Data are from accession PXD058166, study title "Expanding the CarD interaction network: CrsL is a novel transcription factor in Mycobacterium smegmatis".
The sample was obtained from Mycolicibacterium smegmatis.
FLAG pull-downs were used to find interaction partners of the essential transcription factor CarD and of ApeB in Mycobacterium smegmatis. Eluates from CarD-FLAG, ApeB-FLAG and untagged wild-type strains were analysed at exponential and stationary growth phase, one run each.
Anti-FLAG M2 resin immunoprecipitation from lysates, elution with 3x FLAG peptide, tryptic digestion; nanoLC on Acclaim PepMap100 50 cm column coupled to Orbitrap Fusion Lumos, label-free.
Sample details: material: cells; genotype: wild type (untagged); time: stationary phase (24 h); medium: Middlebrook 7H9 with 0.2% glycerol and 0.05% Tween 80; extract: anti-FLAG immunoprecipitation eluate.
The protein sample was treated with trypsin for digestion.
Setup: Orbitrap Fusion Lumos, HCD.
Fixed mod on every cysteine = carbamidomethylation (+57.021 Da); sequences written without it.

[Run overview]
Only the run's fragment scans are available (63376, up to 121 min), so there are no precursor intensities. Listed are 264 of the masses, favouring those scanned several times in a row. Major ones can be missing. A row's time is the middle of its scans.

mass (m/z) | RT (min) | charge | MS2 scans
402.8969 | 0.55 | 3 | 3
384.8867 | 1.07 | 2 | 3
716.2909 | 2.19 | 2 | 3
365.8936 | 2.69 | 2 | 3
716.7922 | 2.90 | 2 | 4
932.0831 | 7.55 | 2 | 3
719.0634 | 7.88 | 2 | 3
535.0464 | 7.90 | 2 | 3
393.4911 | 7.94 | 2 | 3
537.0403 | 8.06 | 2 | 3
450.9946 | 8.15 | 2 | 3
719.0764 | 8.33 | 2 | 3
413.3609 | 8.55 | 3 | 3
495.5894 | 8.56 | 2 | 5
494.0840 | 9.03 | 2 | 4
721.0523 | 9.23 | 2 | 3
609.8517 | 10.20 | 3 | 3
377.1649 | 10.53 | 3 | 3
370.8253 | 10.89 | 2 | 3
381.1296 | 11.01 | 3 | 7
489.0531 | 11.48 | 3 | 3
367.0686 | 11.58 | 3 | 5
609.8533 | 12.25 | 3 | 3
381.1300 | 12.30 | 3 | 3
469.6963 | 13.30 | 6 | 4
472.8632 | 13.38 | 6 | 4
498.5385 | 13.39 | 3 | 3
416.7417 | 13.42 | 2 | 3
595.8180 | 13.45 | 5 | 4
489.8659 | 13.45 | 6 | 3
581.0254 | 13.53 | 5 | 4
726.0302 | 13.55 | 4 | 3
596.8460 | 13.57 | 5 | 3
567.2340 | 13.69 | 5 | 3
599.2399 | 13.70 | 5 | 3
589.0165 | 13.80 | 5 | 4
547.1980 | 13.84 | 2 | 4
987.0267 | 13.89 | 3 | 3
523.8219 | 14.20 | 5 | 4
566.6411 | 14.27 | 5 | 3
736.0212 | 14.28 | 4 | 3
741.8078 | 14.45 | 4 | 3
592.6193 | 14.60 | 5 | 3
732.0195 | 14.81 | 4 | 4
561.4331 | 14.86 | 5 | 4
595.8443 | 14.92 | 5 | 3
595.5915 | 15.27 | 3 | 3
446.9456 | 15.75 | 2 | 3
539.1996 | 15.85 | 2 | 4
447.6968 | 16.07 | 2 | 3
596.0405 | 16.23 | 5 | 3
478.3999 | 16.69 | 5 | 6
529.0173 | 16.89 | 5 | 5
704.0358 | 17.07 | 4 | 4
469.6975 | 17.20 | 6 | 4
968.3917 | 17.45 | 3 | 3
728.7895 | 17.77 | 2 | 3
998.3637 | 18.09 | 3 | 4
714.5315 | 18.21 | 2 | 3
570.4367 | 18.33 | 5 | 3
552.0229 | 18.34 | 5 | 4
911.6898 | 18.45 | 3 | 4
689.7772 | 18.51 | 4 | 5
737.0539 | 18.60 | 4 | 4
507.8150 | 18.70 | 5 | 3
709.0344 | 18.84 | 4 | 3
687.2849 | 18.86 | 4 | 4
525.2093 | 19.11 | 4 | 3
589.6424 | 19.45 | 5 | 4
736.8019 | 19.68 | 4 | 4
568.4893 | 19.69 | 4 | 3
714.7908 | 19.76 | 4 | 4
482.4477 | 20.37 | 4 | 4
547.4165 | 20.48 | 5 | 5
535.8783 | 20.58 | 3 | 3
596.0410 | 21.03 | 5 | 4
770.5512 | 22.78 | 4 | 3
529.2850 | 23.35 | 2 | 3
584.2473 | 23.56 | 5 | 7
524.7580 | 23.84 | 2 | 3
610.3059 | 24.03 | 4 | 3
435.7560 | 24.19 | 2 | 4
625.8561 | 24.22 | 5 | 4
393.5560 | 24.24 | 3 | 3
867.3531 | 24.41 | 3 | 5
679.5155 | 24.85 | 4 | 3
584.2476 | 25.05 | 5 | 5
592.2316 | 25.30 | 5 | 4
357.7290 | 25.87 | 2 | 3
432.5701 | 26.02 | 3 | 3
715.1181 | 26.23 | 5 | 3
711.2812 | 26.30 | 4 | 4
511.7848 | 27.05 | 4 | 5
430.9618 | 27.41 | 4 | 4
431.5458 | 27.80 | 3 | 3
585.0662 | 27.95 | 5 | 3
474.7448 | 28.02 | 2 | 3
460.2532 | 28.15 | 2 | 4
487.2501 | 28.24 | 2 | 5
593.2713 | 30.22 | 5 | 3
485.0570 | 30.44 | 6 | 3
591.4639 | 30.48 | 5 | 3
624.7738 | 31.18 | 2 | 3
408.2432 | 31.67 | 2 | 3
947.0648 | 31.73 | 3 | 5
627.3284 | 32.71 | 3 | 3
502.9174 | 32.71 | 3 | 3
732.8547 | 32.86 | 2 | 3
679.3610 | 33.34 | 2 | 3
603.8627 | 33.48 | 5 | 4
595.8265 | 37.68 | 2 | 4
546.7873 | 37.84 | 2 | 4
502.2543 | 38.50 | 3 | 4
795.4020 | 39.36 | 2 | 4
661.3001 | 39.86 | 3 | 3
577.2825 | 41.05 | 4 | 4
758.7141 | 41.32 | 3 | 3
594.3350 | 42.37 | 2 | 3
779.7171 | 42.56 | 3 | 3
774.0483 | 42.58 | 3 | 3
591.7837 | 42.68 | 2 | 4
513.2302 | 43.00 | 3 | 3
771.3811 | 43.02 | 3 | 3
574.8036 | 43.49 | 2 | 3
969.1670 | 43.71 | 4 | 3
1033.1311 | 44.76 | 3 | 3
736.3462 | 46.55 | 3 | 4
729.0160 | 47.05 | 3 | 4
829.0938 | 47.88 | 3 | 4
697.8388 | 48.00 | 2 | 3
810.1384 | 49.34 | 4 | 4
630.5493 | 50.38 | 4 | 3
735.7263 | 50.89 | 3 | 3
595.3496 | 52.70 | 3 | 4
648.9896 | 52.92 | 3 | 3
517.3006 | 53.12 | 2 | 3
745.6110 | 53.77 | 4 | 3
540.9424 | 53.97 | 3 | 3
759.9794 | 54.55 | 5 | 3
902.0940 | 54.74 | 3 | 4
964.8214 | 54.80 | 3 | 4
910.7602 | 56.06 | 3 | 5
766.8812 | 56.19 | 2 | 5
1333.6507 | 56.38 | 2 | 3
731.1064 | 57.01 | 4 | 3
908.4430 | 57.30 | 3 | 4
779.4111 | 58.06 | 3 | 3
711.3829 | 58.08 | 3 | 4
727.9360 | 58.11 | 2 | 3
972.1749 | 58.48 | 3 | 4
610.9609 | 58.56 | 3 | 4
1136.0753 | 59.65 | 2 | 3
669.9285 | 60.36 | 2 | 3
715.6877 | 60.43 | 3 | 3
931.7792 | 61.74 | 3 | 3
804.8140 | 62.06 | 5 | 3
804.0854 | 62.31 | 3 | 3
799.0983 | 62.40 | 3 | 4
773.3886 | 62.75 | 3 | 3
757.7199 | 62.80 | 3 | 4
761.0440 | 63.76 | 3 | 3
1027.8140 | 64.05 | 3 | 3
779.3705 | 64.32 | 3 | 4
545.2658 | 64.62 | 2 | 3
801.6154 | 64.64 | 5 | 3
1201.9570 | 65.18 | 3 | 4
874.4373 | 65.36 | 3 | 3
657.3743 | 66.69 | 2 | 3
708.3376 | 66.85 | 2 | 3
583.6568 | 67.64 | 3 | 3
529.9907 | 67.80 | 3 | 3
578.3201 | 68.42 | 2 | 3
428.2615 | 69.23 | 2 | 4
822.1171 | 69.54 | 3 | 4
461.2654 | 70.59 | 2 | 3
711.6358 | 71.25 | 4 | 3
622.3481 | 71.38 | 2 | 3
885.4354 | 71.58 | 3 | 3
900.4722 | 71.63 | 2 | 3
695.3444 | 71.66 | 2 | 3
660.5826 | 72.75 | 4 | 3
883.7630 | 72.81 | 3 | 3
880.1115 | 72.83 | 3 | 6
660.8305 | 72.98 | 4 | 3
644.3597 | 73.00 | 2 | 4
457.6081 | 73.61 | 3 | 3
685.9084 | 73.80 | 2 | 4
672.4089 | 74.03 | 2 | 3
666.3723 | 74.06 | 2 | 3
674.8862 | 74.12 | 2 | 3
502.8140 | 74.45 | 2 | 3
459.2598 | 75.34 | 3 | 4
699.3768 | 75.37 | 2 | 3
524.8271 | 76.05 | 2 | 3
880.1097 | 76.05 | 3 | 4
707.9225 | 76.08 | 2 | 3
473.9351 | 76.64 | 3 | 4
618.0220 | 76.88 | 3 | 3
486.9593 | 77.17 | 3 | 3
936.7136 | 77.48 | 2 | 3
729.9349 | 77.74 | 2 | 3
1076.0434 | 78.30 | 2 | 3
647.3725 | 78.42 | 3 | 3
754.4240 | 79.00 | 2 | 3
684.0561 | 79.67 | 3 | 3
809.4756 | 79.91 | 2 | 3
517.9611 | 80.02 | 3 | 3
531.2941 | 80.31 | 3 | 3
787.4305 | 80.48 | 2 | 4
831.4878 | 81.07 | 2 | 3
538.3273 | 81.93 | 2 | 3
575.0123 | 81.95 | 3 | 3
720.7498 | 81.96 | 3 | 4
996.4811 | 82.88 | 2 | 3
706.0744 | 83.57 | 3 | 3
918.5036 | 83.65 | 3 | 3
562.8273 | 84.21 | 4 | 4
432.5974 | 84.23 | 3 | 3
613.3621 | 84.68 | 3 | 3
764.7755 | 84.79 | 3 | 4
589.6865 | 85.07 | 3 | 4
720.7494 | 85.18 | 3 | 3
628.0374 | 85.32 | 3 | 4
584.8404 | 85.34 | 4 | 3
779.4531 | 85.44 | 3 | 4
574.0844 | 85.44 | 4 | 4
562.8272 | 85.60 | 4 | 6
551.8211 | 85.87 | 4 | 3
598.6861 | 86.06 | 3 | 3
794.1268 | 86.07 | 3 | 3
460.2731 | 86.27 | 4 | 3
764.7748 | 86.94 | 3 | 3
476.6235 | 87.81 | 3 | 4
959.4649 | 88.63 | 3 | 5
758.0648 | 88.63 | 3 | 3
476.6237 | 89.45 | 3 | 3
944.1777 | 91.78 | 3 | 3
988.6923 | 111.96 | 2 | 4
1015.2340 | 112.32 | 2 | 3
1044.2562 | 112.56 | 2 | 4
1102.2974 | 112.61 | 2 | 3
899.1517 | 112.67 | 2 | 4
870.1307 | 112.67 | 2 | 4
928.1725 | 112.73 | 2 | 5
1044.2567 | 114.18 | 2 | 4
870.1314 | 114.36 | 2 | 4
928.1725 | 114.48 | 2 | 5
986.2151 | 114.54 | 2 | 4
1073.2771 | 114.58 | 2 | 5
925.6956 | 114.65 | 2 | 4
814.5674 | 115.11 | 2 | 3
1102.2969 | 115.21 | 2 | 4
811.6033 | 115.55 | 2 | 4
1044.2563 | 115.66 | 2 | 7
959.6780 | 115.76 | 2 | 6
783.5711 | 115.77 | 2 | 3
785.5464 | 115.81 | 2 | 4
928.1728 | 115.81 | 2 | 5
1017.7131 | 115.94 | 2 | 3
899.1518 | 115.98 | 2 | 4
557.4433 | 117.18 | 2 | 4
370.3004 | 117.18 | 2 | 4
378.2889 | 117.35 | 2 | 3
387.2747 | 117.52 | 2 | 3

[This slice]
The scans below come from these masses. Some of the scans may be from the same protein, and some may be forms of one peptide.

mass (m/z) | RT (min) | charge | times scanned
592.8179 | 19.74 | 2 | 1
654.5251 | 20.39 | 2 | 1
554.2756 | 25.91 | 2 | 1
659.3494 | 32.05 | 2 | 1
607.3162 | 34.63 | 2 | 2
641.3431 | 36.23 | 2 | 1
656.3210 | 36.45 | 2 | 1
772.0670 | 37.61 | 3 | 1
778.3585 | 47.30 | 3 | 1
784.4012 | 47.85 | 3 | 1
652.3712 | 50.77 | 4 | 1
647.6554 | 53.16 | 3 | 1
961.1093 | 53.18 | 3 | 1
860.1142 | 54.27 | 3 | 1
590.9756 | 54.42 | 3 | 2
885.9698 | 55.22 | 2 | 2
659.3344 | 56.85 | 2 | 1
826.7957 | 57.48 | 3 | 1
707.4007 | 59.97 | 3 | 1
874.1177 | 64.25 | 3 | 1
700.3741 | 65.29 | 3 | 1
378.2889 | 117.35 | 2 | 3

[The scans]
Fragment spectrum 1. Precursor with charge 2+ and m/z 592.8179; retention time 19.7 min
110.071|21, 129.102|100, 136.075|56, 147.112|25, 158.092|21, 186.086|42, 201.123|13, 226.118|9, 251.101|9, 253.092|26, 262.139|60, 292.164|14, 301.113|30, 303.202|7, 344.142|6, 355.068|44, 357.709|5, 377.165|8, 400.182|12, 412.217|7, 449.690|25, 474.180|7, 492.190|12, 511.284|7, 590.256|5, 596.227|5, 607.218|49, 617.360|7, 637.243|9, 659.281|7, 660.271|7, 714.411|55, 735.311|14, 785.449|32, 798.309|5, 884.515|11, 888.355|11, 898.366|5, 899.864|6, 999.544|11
Ions assigned:
129.102: y1-18
147.112: y1
158.092: a2
186.086: b2
226.118: APG internal
301.113: b3
303.202: y3
357.709: y8^2+
400.182: b4
412.217: PGSAV internal
511.284: PGSAVV internal
617.360: y7
714.411: y8
785.449: y9
884.515: y10
999.544: y11
Putative peptide: NADVAPGSAVVGK 99%

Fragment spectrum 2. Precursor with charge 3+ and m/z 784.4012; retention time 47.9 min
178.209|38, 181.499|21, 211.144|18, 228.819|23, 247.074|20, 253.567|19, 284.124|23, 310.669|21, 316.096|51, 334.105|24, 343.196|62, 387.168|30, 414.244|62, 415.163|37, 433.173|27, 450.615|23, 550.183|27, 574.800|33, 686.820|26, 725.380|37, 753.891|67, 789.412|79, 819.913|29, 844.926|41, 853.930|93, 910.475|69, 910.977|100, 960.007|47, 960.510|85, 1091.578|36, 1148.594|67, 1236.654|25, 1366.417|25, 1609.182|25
Ions assigned:
211.144: LP internal
247.074: b2
316.096: b3-18
334.105: b3
414.244: y4
415.163: b4-18
433.173: b4
574.800: y11^2+
725.380: y14^2+
753.891: y15^2+
789.412: y16^2+
844.926: y17-18^2+
853.930: y17^2+
910.475: y18^2+
910.977: y18^2+ M+1
960.007: y19^2+
960.510: y19^2+ M+1
1091.578: y10
1148.594: y11
Putative peptide: MDSVVLEAGSTLGPHCVALPAAR 99%

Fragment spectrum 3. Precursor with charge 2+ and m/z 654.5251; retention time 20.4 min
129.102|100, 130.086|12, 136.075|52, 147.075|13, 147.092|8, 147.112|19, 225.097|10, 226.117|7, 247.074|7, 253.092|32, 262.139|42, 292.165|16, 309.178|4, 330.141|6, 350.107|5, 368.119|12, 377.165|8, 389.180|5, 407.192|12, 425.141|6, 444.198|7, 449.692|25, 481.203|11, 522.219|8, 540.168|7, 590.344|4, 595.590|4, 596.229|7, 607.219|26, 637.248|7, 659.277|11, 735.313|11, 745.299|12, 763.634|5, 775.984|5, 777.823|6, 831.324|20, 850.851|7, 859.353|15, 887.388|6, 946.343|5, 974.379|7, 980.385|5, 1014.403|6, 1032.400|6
Ions assigned: none made
Putative peptide: unidentified

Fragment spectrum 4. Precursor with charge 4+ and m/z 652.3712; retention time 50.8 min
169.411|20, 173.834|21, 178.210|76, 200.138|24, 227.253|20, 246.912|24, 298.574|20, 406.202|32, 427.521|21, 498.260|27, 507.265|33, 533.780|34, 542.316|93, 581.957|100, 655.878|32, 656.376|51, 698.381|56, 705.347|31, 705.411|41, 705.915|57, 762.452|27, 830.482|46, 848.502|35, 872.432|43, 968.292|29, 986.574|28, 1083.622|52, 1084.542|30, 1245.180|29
Ions assigned:
498.260: b9-18^2+
507.265: b9^2+
533.780: b10-18^2+
542.316: y12^2+
655.878: y14^2+
656.376: y14^2+ M+1
698.381: b6
705.411: y15^2+
705.915: y15^2+ M+1
830.482: y9
986.574: y11
1083.622: y12
Putative peptide: RIELGEVDTALVNLPGVSAGAAAVRK 90%

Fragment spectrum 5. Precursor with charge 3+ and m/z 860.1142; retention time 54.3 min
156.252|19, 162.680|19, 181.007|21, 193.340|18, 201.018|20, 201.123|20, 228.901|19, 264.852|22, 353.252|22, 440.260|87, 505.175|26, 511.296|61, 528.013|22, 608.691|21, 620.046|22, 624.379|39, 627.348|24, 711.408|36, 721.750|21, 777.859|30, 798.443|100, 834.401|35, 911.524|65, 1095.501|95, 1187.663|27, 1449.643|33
Ions assigned:
201.123: LS internal
440.260: y4
511.296: y5
624.379: y6
711.408: y7
777.859: b16^2+
798.443: y8
834.401: b17^2+
911.524: y9
1095.501: b12
1187.663: y11
Putative peptide: TATDDAVGGHAVPAQYLLSSLAPAPR 90%

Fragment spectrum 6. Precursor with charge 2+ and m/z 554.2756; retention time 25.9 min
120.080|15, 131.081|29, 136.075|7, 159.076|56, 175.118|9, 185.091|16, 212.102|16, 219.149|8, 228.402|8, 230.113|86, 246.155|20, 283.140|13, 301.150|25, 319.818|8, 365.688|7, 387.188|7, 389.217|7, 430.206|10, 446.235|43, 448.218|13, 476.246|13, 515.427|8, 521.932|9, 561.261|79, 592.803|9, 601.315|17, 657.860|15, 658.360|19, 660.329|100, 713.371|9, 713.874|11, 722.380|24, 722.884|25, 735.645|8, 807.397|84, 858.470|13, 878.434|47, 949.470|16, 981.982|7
Ions assigned:
120.080: imm(F)
131.081: a2
159.076: b2
175.118: y1
212.102: b3-18
230.113: b3
246.155: y2
283.140: b4-18
301.150: b4
389.217: AAFV internal
430.206: b5-18
446.235: y4
448.218: b5
561.261: y5
660.329: y6
807.397: y7
878.434: y8
949.470: y9
Putative peptide: SAAAFVDAEAR 99%

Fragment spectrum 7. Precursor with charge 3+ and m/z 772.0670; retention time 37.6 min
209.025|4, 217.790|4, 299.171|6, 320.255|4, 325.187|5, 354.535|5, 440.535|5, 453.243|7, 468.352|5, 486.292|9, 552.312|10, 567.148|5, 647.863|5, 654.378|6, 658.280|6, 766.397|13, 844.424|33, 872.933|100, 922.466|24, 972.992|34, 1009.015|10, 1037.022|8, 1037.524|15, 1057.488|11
Ions assigned:
299.171: b4
453.243: b6-18
552.312: b7-18
844.424: y16^2+
872.933: y17^2+
922.466: y18^2+
972.992: y19^2+
1037.022: y21^2+
1037.524: y21^2+ M+1
Putative peptide: LGAGATVGPGSLVMRGDEVPSSTR 90%

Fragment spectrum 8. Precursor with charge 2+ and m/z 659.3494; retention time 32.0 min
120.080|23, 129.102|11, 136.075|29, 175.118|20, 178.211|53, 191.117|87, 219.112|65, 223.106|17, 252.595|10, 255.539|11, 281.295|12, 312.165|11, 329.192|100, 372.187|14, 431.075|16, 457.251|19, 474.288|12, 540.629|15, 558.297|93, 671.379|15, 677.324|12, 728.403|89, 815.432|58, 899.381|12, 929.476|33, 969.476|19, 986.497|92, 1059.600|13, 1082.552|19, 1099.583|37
Ions assigned:
120.080: imm(F)
175.118: y1
191.117: a2
219.112: b2
312.165: y3-17
329.192: y3
372.187: LGNS internal
457.251: y4
558.297: y5
671.379: y6
728.403: y7
815.432: y8
929.476: y9
969.476: y10-17
986.497: y10
1082.552: y11-17
1099.583: y11
Putative peptide: AFLGNSGITQPGR 99%

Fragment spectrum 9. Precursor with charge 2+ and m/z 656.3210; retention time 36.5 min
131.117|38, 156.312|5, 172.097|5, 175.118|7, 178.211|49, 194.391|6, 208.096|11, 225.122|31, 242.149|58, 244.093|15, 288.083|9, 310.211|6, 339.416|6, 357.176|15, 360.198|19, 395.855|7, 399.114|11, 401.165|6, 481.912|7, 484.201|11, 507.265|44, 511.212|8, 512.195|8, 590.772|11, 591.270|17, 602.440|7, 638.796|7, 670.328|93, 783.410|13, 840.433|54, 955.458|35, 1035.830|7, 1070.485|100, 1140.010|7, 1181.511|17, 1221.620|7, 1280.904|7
Ions assigned:
175.118: y1
225.122: b2-17
242.149: b2
244.093: QD internal
288.083: DDG internal
357.176: b3
360.198: y3
401.165: DDGL internal
507.265: y4
511.212: b5-18
512.195: b5-17
590.772: y10-18^2+
670.328: y5
783.410: y6
840.433: y7
955.458: y8
1070.485: y9
1181.511: y10-17
Putative peptide: LQDDGLYFQGR 99%

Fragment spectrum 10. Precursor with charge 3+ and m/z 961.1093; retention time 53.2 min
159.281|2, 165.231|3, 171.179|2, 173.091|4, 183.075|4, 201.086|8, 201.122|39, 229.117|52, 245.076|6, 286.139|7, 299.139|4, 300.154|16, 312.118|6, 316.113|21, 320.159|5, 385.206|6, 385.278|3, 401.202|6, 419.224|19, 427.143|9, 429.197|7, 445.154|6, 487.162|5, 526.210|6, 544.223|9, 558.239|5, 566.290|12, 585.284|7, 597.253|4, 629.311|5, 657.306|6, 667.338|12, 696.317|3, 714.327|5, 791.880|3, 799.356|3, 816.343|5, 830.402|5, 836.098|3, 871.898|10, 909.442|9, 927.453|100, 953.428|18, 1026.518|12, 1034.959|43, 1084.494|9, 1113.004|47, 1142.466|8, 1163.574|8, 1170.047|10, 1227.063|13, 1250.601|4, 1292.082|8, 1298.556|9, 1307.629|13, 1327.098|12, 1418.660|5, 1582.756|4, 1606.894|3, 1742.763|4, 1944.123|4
Ions assigned: none made
Putative peptide: no peptide assigned

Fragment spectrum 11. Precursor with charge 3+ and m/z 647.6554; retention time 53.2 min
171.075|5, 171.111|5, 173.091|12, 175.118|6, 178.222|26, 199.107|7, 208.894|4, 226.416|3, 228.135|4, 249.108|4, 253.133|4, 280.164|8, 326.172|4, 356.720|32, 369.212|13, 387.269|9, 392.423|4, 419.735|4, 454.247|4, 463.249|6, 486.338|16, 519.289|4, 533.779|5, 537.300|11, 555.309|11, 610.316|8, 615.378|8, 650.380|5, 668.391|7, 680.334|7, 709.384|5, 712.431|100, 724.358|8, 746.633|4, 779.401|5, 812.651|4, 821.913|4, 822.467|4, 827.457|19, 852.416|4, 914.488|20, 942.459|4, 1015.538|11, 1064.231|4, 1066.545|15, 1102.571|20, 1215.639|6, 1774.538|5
Ions assigned:
175.118: y1
680.334: b7
724.358: y6
779.401: b8
852.416: y7
942.459: b9
Putative peptide: SVAHDVAVYFQDSYLAR 90%
Probable co-eluting peptide: TAPTVASVLSTSDPEVIVR [z=3] - b2 173.091, y3 387.269, y4 486.338, y5 615.378, y6 712.431, y7 827.457, y8 914.488, y9 1015.538, y10 1102.571

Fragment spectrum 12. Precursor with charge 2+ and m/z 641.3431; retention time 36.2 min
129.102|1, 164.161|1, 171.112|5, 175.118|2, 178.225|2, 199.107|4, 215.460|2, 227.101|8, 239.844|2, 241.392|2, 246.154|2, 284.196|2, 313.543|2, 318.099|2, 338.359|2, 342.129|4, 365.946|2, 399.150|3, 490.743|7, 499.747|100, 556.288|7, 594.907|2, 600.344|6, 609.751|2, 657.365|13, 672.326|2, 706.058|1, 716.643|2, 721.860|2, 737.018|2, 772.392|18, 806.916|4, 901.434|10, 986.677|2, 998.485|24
Ions assigned:
171.112: b2
175.118: y1
199.107: PE-28 internal
227.101: PE internal
246.154: y2
284.196: b3
342.129: PED internal
399.150: PEDG internal
490.743: y10-18^2+
499.747: y10^2+
556.288: y11^2+
600.344: y6
657.365: y7
772.392: y8
901.434: y9
998.485: y10
Putative peptide: LGLPEDGPGSIAR 99%

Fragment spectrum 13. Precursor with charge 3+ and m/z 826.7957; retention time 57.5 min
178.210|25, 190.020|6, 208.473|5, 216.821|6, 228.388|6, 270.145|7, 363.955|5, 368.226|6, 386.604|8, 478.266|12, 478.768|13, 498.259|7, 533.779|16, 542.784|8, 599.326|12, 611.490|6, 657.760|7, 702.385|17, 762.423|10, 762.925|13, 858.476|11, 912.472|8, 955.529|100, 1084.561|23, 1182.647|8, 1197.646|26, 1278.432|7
Relative to scan 4, the neutral mass is about 128.09 Da lighter. Shifted by that mass, divided by the ion's charge: that scan's y9 to 702.385 (y8 here), y11 to 858.476 (y10 here), y12 to 955.529 (y11 here), y12^2+ to 478.266 (y11^2+ here).
Ions assigned:
478.266: y11^2+
478.768: y11^2+ M+1
498.259: b9-18^2+
533.779: b10-18^2+
542.784: b10^2+
599.326: b11^2+
702.385: y8
762.423: b14^2+
762.925: b14^2+ M+1
858.476: y10
912.472: b8
955.529: y11
1084.561: b10
1182.647: y13
1197.646: b11
Putative peptide: RIELGEVDTALVNLPGVSAGAAAVR 90%

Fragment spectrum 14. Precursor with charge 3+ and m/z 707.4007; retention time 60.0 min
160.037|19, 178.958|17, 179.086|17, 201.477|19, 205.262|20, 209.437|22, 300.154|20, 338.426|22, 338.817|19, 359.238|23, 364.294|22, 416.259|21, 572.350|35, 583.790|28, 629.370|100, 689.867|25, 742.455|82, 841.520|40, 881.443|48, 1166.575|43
Ions assigned:
300.154: GEL internal
359.238: y3
416.259: y4
572.350: y6
583.790: b12^2+
629.370: y7
689.867: b14^2+
742.455: y8
841.520: y9
881.443: b9
1166.575: b12
Putative peptide: DGRPVAVGEVGELVIGGVGLAR 90%

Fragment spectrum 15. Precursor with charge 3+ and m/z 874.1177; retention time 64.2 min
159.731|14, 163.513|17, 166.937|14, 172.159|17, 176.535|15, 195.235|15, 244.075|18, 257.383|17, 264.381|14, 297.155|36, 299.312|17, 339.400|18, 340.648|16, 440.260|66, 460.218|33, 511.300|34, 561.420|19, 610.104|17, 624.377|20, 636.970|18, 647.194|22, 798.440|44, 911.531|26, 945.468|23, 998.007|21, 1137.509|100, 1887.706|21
Relative to scan 5, this peptide measures about 42.01 Da heavier. Recurring here: that scan's y4, y5, y6, y8 and y9. Shifted by that mass: scan 5's b12 to 1137.509.
Ions assigned:
297.155: PAQ internal
440.260: y4
460.218: PAQY internal
511.300: y5
624.377: y6
798.440: y8
911.531: y9
1137.509: b12
Putative peptide: [Acetyl]-TATDDAVGGHAVPAQYLLSSLAPAPR 60%

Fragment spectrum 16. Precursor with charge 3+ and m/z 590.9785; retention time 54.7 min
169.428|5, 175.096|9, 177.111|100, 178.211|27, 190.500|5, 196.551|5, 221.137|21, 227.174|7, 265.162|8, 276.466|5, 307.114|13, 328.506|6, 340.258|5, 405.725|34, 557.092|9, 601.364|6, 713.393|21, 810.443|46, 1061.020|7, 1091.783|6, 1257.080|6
Ions assigned:
227.174: b2
340.258: b3
405.725: y7^2+
601.364: b6
713.393: y6
810.443: y7
Putative peptide: LLIFGGEACPPELAQR 90%

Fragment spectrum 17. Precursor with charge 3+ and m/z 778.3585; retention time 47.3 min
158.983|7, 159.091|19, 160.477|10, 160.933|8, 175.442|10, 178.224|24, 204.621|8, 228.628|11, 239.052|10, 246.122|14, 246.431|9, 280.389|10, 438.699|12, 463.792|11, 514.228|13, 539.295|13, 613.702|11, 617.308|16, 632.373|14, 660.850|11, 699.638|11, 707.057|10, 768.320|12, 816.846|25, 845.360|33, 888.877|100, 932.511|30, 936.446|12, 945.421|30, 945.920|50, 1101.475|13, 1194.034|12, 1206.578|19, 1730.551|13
Ions assigned:
159.091: imm(W)
438.699: y8^2+
514.228: PGPFD internal
539.295: b5-18
617.308: y5
768.320: y15^2+
816.846: y16^2+
845.360: y17^2+
888.877: y18^2+
945.421: y19^2+
945.920: y19^2+ M+1
1101.475: y11-18
Putative peptide: LGSWLSGPGPFDAGDGSDGNDRR 90%

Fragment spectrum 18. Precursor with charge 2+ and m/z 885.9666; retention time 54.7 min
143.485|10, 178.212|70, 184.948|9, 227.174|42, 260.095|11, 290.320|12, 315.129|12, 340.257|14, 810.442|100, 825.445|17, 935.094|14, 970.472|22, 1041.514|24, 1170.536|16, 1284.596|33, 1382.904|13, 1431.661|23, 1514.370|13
The same neutral mass as scan 16, in a different charge state and at about the same time. Recurring here: scan 16's b2, b3 and y7.
Ions assigned:
227.174: b2
315.129: GGEA internal
340.257: b3
810.442: y7
970.472: y8
1041.514: y9
1284.596: y12
1431.661: y13
Putative peptide: LLIFGGEACPPELAQR 90%

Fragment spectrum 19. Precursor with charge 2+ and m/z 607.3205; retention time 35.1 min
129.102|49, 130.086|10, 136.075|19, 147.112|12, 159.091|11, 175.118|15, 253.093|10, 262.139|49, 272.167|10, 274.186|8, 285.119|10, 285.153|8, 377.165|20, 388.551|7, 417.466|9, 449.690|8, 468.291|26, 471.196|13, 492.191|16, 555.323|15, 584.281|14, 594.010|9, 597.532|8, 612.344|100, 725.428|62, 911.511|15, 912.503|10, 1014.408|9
Ions assigned:
159.091: imm(W)
175.118: y1
274.186: y2
285.119: b4-18
468.291: y4
471.196: b5-18
555.323: y5
584.281: b6-18
612.344: y6
725.428: y7
911.511: y8
Putative peptide: AGSSWLGSPPVR 99%

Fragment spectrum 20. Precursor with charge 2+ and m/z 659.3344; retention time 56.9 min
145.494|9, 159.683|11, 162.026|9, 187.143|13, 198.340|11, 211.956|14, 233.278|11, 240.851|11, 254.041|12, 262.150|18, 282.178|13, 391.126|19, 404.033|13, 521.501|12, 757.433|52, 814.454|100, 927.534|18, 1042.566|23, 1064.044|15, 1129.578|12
Ions assigned:
262.150: y2
391.126: b4
757.433: y6
814.454: y7
927.534: y8
1042.566: y9
Putative peptide: SGMDLGPWLVSR 90%

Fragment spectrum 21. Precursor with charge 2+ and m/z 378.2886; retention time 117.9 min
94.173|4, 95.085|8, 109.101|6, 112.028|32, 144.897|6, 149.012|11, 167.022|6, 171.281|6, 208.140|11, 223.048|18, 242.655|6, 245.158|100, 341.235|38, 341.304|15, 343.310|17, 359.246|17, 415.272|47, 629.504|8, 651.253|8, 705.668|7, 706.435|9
Ions assigned: none made
Putative peptide: unassigned

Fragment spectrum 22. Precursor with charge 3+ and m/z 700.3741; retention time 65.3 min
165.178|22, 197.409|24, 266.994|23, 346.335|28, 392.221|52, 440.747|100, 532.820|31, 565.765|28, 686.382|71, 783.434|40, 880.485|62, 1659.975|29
Ions assigned:
392.221: y7^2+
440.747: y8^2+
686.382: y6
783.434: y7
880.485: y8
Putative peptide: LGSLAGYLDELSPPPEITAR 60%

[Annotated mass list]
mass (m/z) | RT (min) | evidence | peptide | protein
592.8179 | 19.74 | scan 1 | NADVAPGSAVVGK | Non-ribosomal peptide synthase (I7GFG5)
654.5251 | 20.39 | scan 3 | unknown | -
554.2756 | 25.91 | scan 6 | SAAAFVDAEAR | Non-ribosomal peptide synthase (I7GFG5)
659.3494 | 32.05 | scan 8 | AFLGNSGITQPGR | Non-ribosomal peptide synthase (I7GFG5)
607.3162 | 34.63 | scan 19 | AGSSWLGSPPVR | Non-ribosomal peptide synthase (I7GFG5)
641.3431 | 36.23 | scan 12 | LGLPEDGPGSIAR | RDD domain containing protein (I7FGW2)
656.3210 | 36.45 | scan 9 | LQDDGLYFQGR | Non-ribosomal peptide synthase (I7GFG5)
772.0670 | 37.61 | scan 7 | LGAGATVGPGSLVMRGDEVPSSTR | Non-ribosomal peptide synthase (I7GFG5)
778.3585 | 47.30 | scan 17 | LGSWLSGPGPFDAGDGSDGNDRR | RDD domain containing protein (I7FGW2)
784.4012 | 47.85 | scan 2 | MDSVVLEAGSTLGPHCVALPAAR | Non-ribosomal peptide synthase (I7GFG5)
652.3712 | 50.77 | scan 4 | RIELGEVDTALVNLPGVSAGAAAVRK | Non-ribosomal peptide synthase (I7GFG5)
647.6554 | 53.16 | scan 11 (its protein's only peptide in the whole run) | SVAHDVAVYFQDSYLAR | Metal-dependent hydrolase (I7GA74) (rests on one peptide)
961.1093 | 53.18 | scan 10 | unknown | -
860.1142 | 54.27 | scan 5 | TATDDAVGGHAVPAQYLLSSLAPAPR | Non-ribosomal peptide synthase (I7GFG5)
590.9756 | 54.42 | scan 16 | LLIFGGEACPPELAQR | Non-ribosomal peptide synthase (I7GFG5)
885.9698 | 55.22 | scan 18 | LLIFGGEACPPELAQR | Non-ribosomal peptide synthase (I7GFG5)
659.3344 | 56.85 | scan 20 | SGMDLGPWLVSR | Non-ribosomal peptide synthase (I7GFG5)
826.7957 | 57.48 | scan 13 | RIELGEVDTALVNLPGVSAGAAAVR | Non-ribosomal peptide synthase (I7GFG5)
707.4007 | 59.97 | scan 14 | DGRPVAVGEVGELVIGGVGLAR | Non-ribosomal peptide synthase (I7GFG5)
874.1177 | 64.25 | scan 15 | [Acetyl]-TATDDAVGGHAVPAQYLLSSLAPAPR (uncertain) | Non-ribosomal peptide synthase (I7GFG5), if the peptide is right
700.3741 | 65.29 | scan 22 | LGSLAGYLDELSPPPEITAR (uncertain) | Non-ribosomal peptide synthase (I7GFG5), if the peptide is right
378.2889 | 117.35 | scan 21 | unknown | -

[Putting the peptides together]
- Scans 1, 2, 4, 5, 6, 7, 8, 9, 13, 14, 16, 18, 19 and 20: 13 peptides of Non-ribosomal peptide synthase (MSMEI_5978, I7GFG5). These scans cover residues 2-27, 177-187, 236-247, 272-287, 336-357, 388-398, 409-434, 787-799, 1005-1017, 1037-1048 and 1233-1279 of its 1311 residues. Scans 15 and 22 may belong here too.
- Scans 12 and 17: 2 peptides of RDD domain containing protein (MSMEI_4188, I7FGW2). These scans cover residues 9-31 and 39-51 of its 165 residues.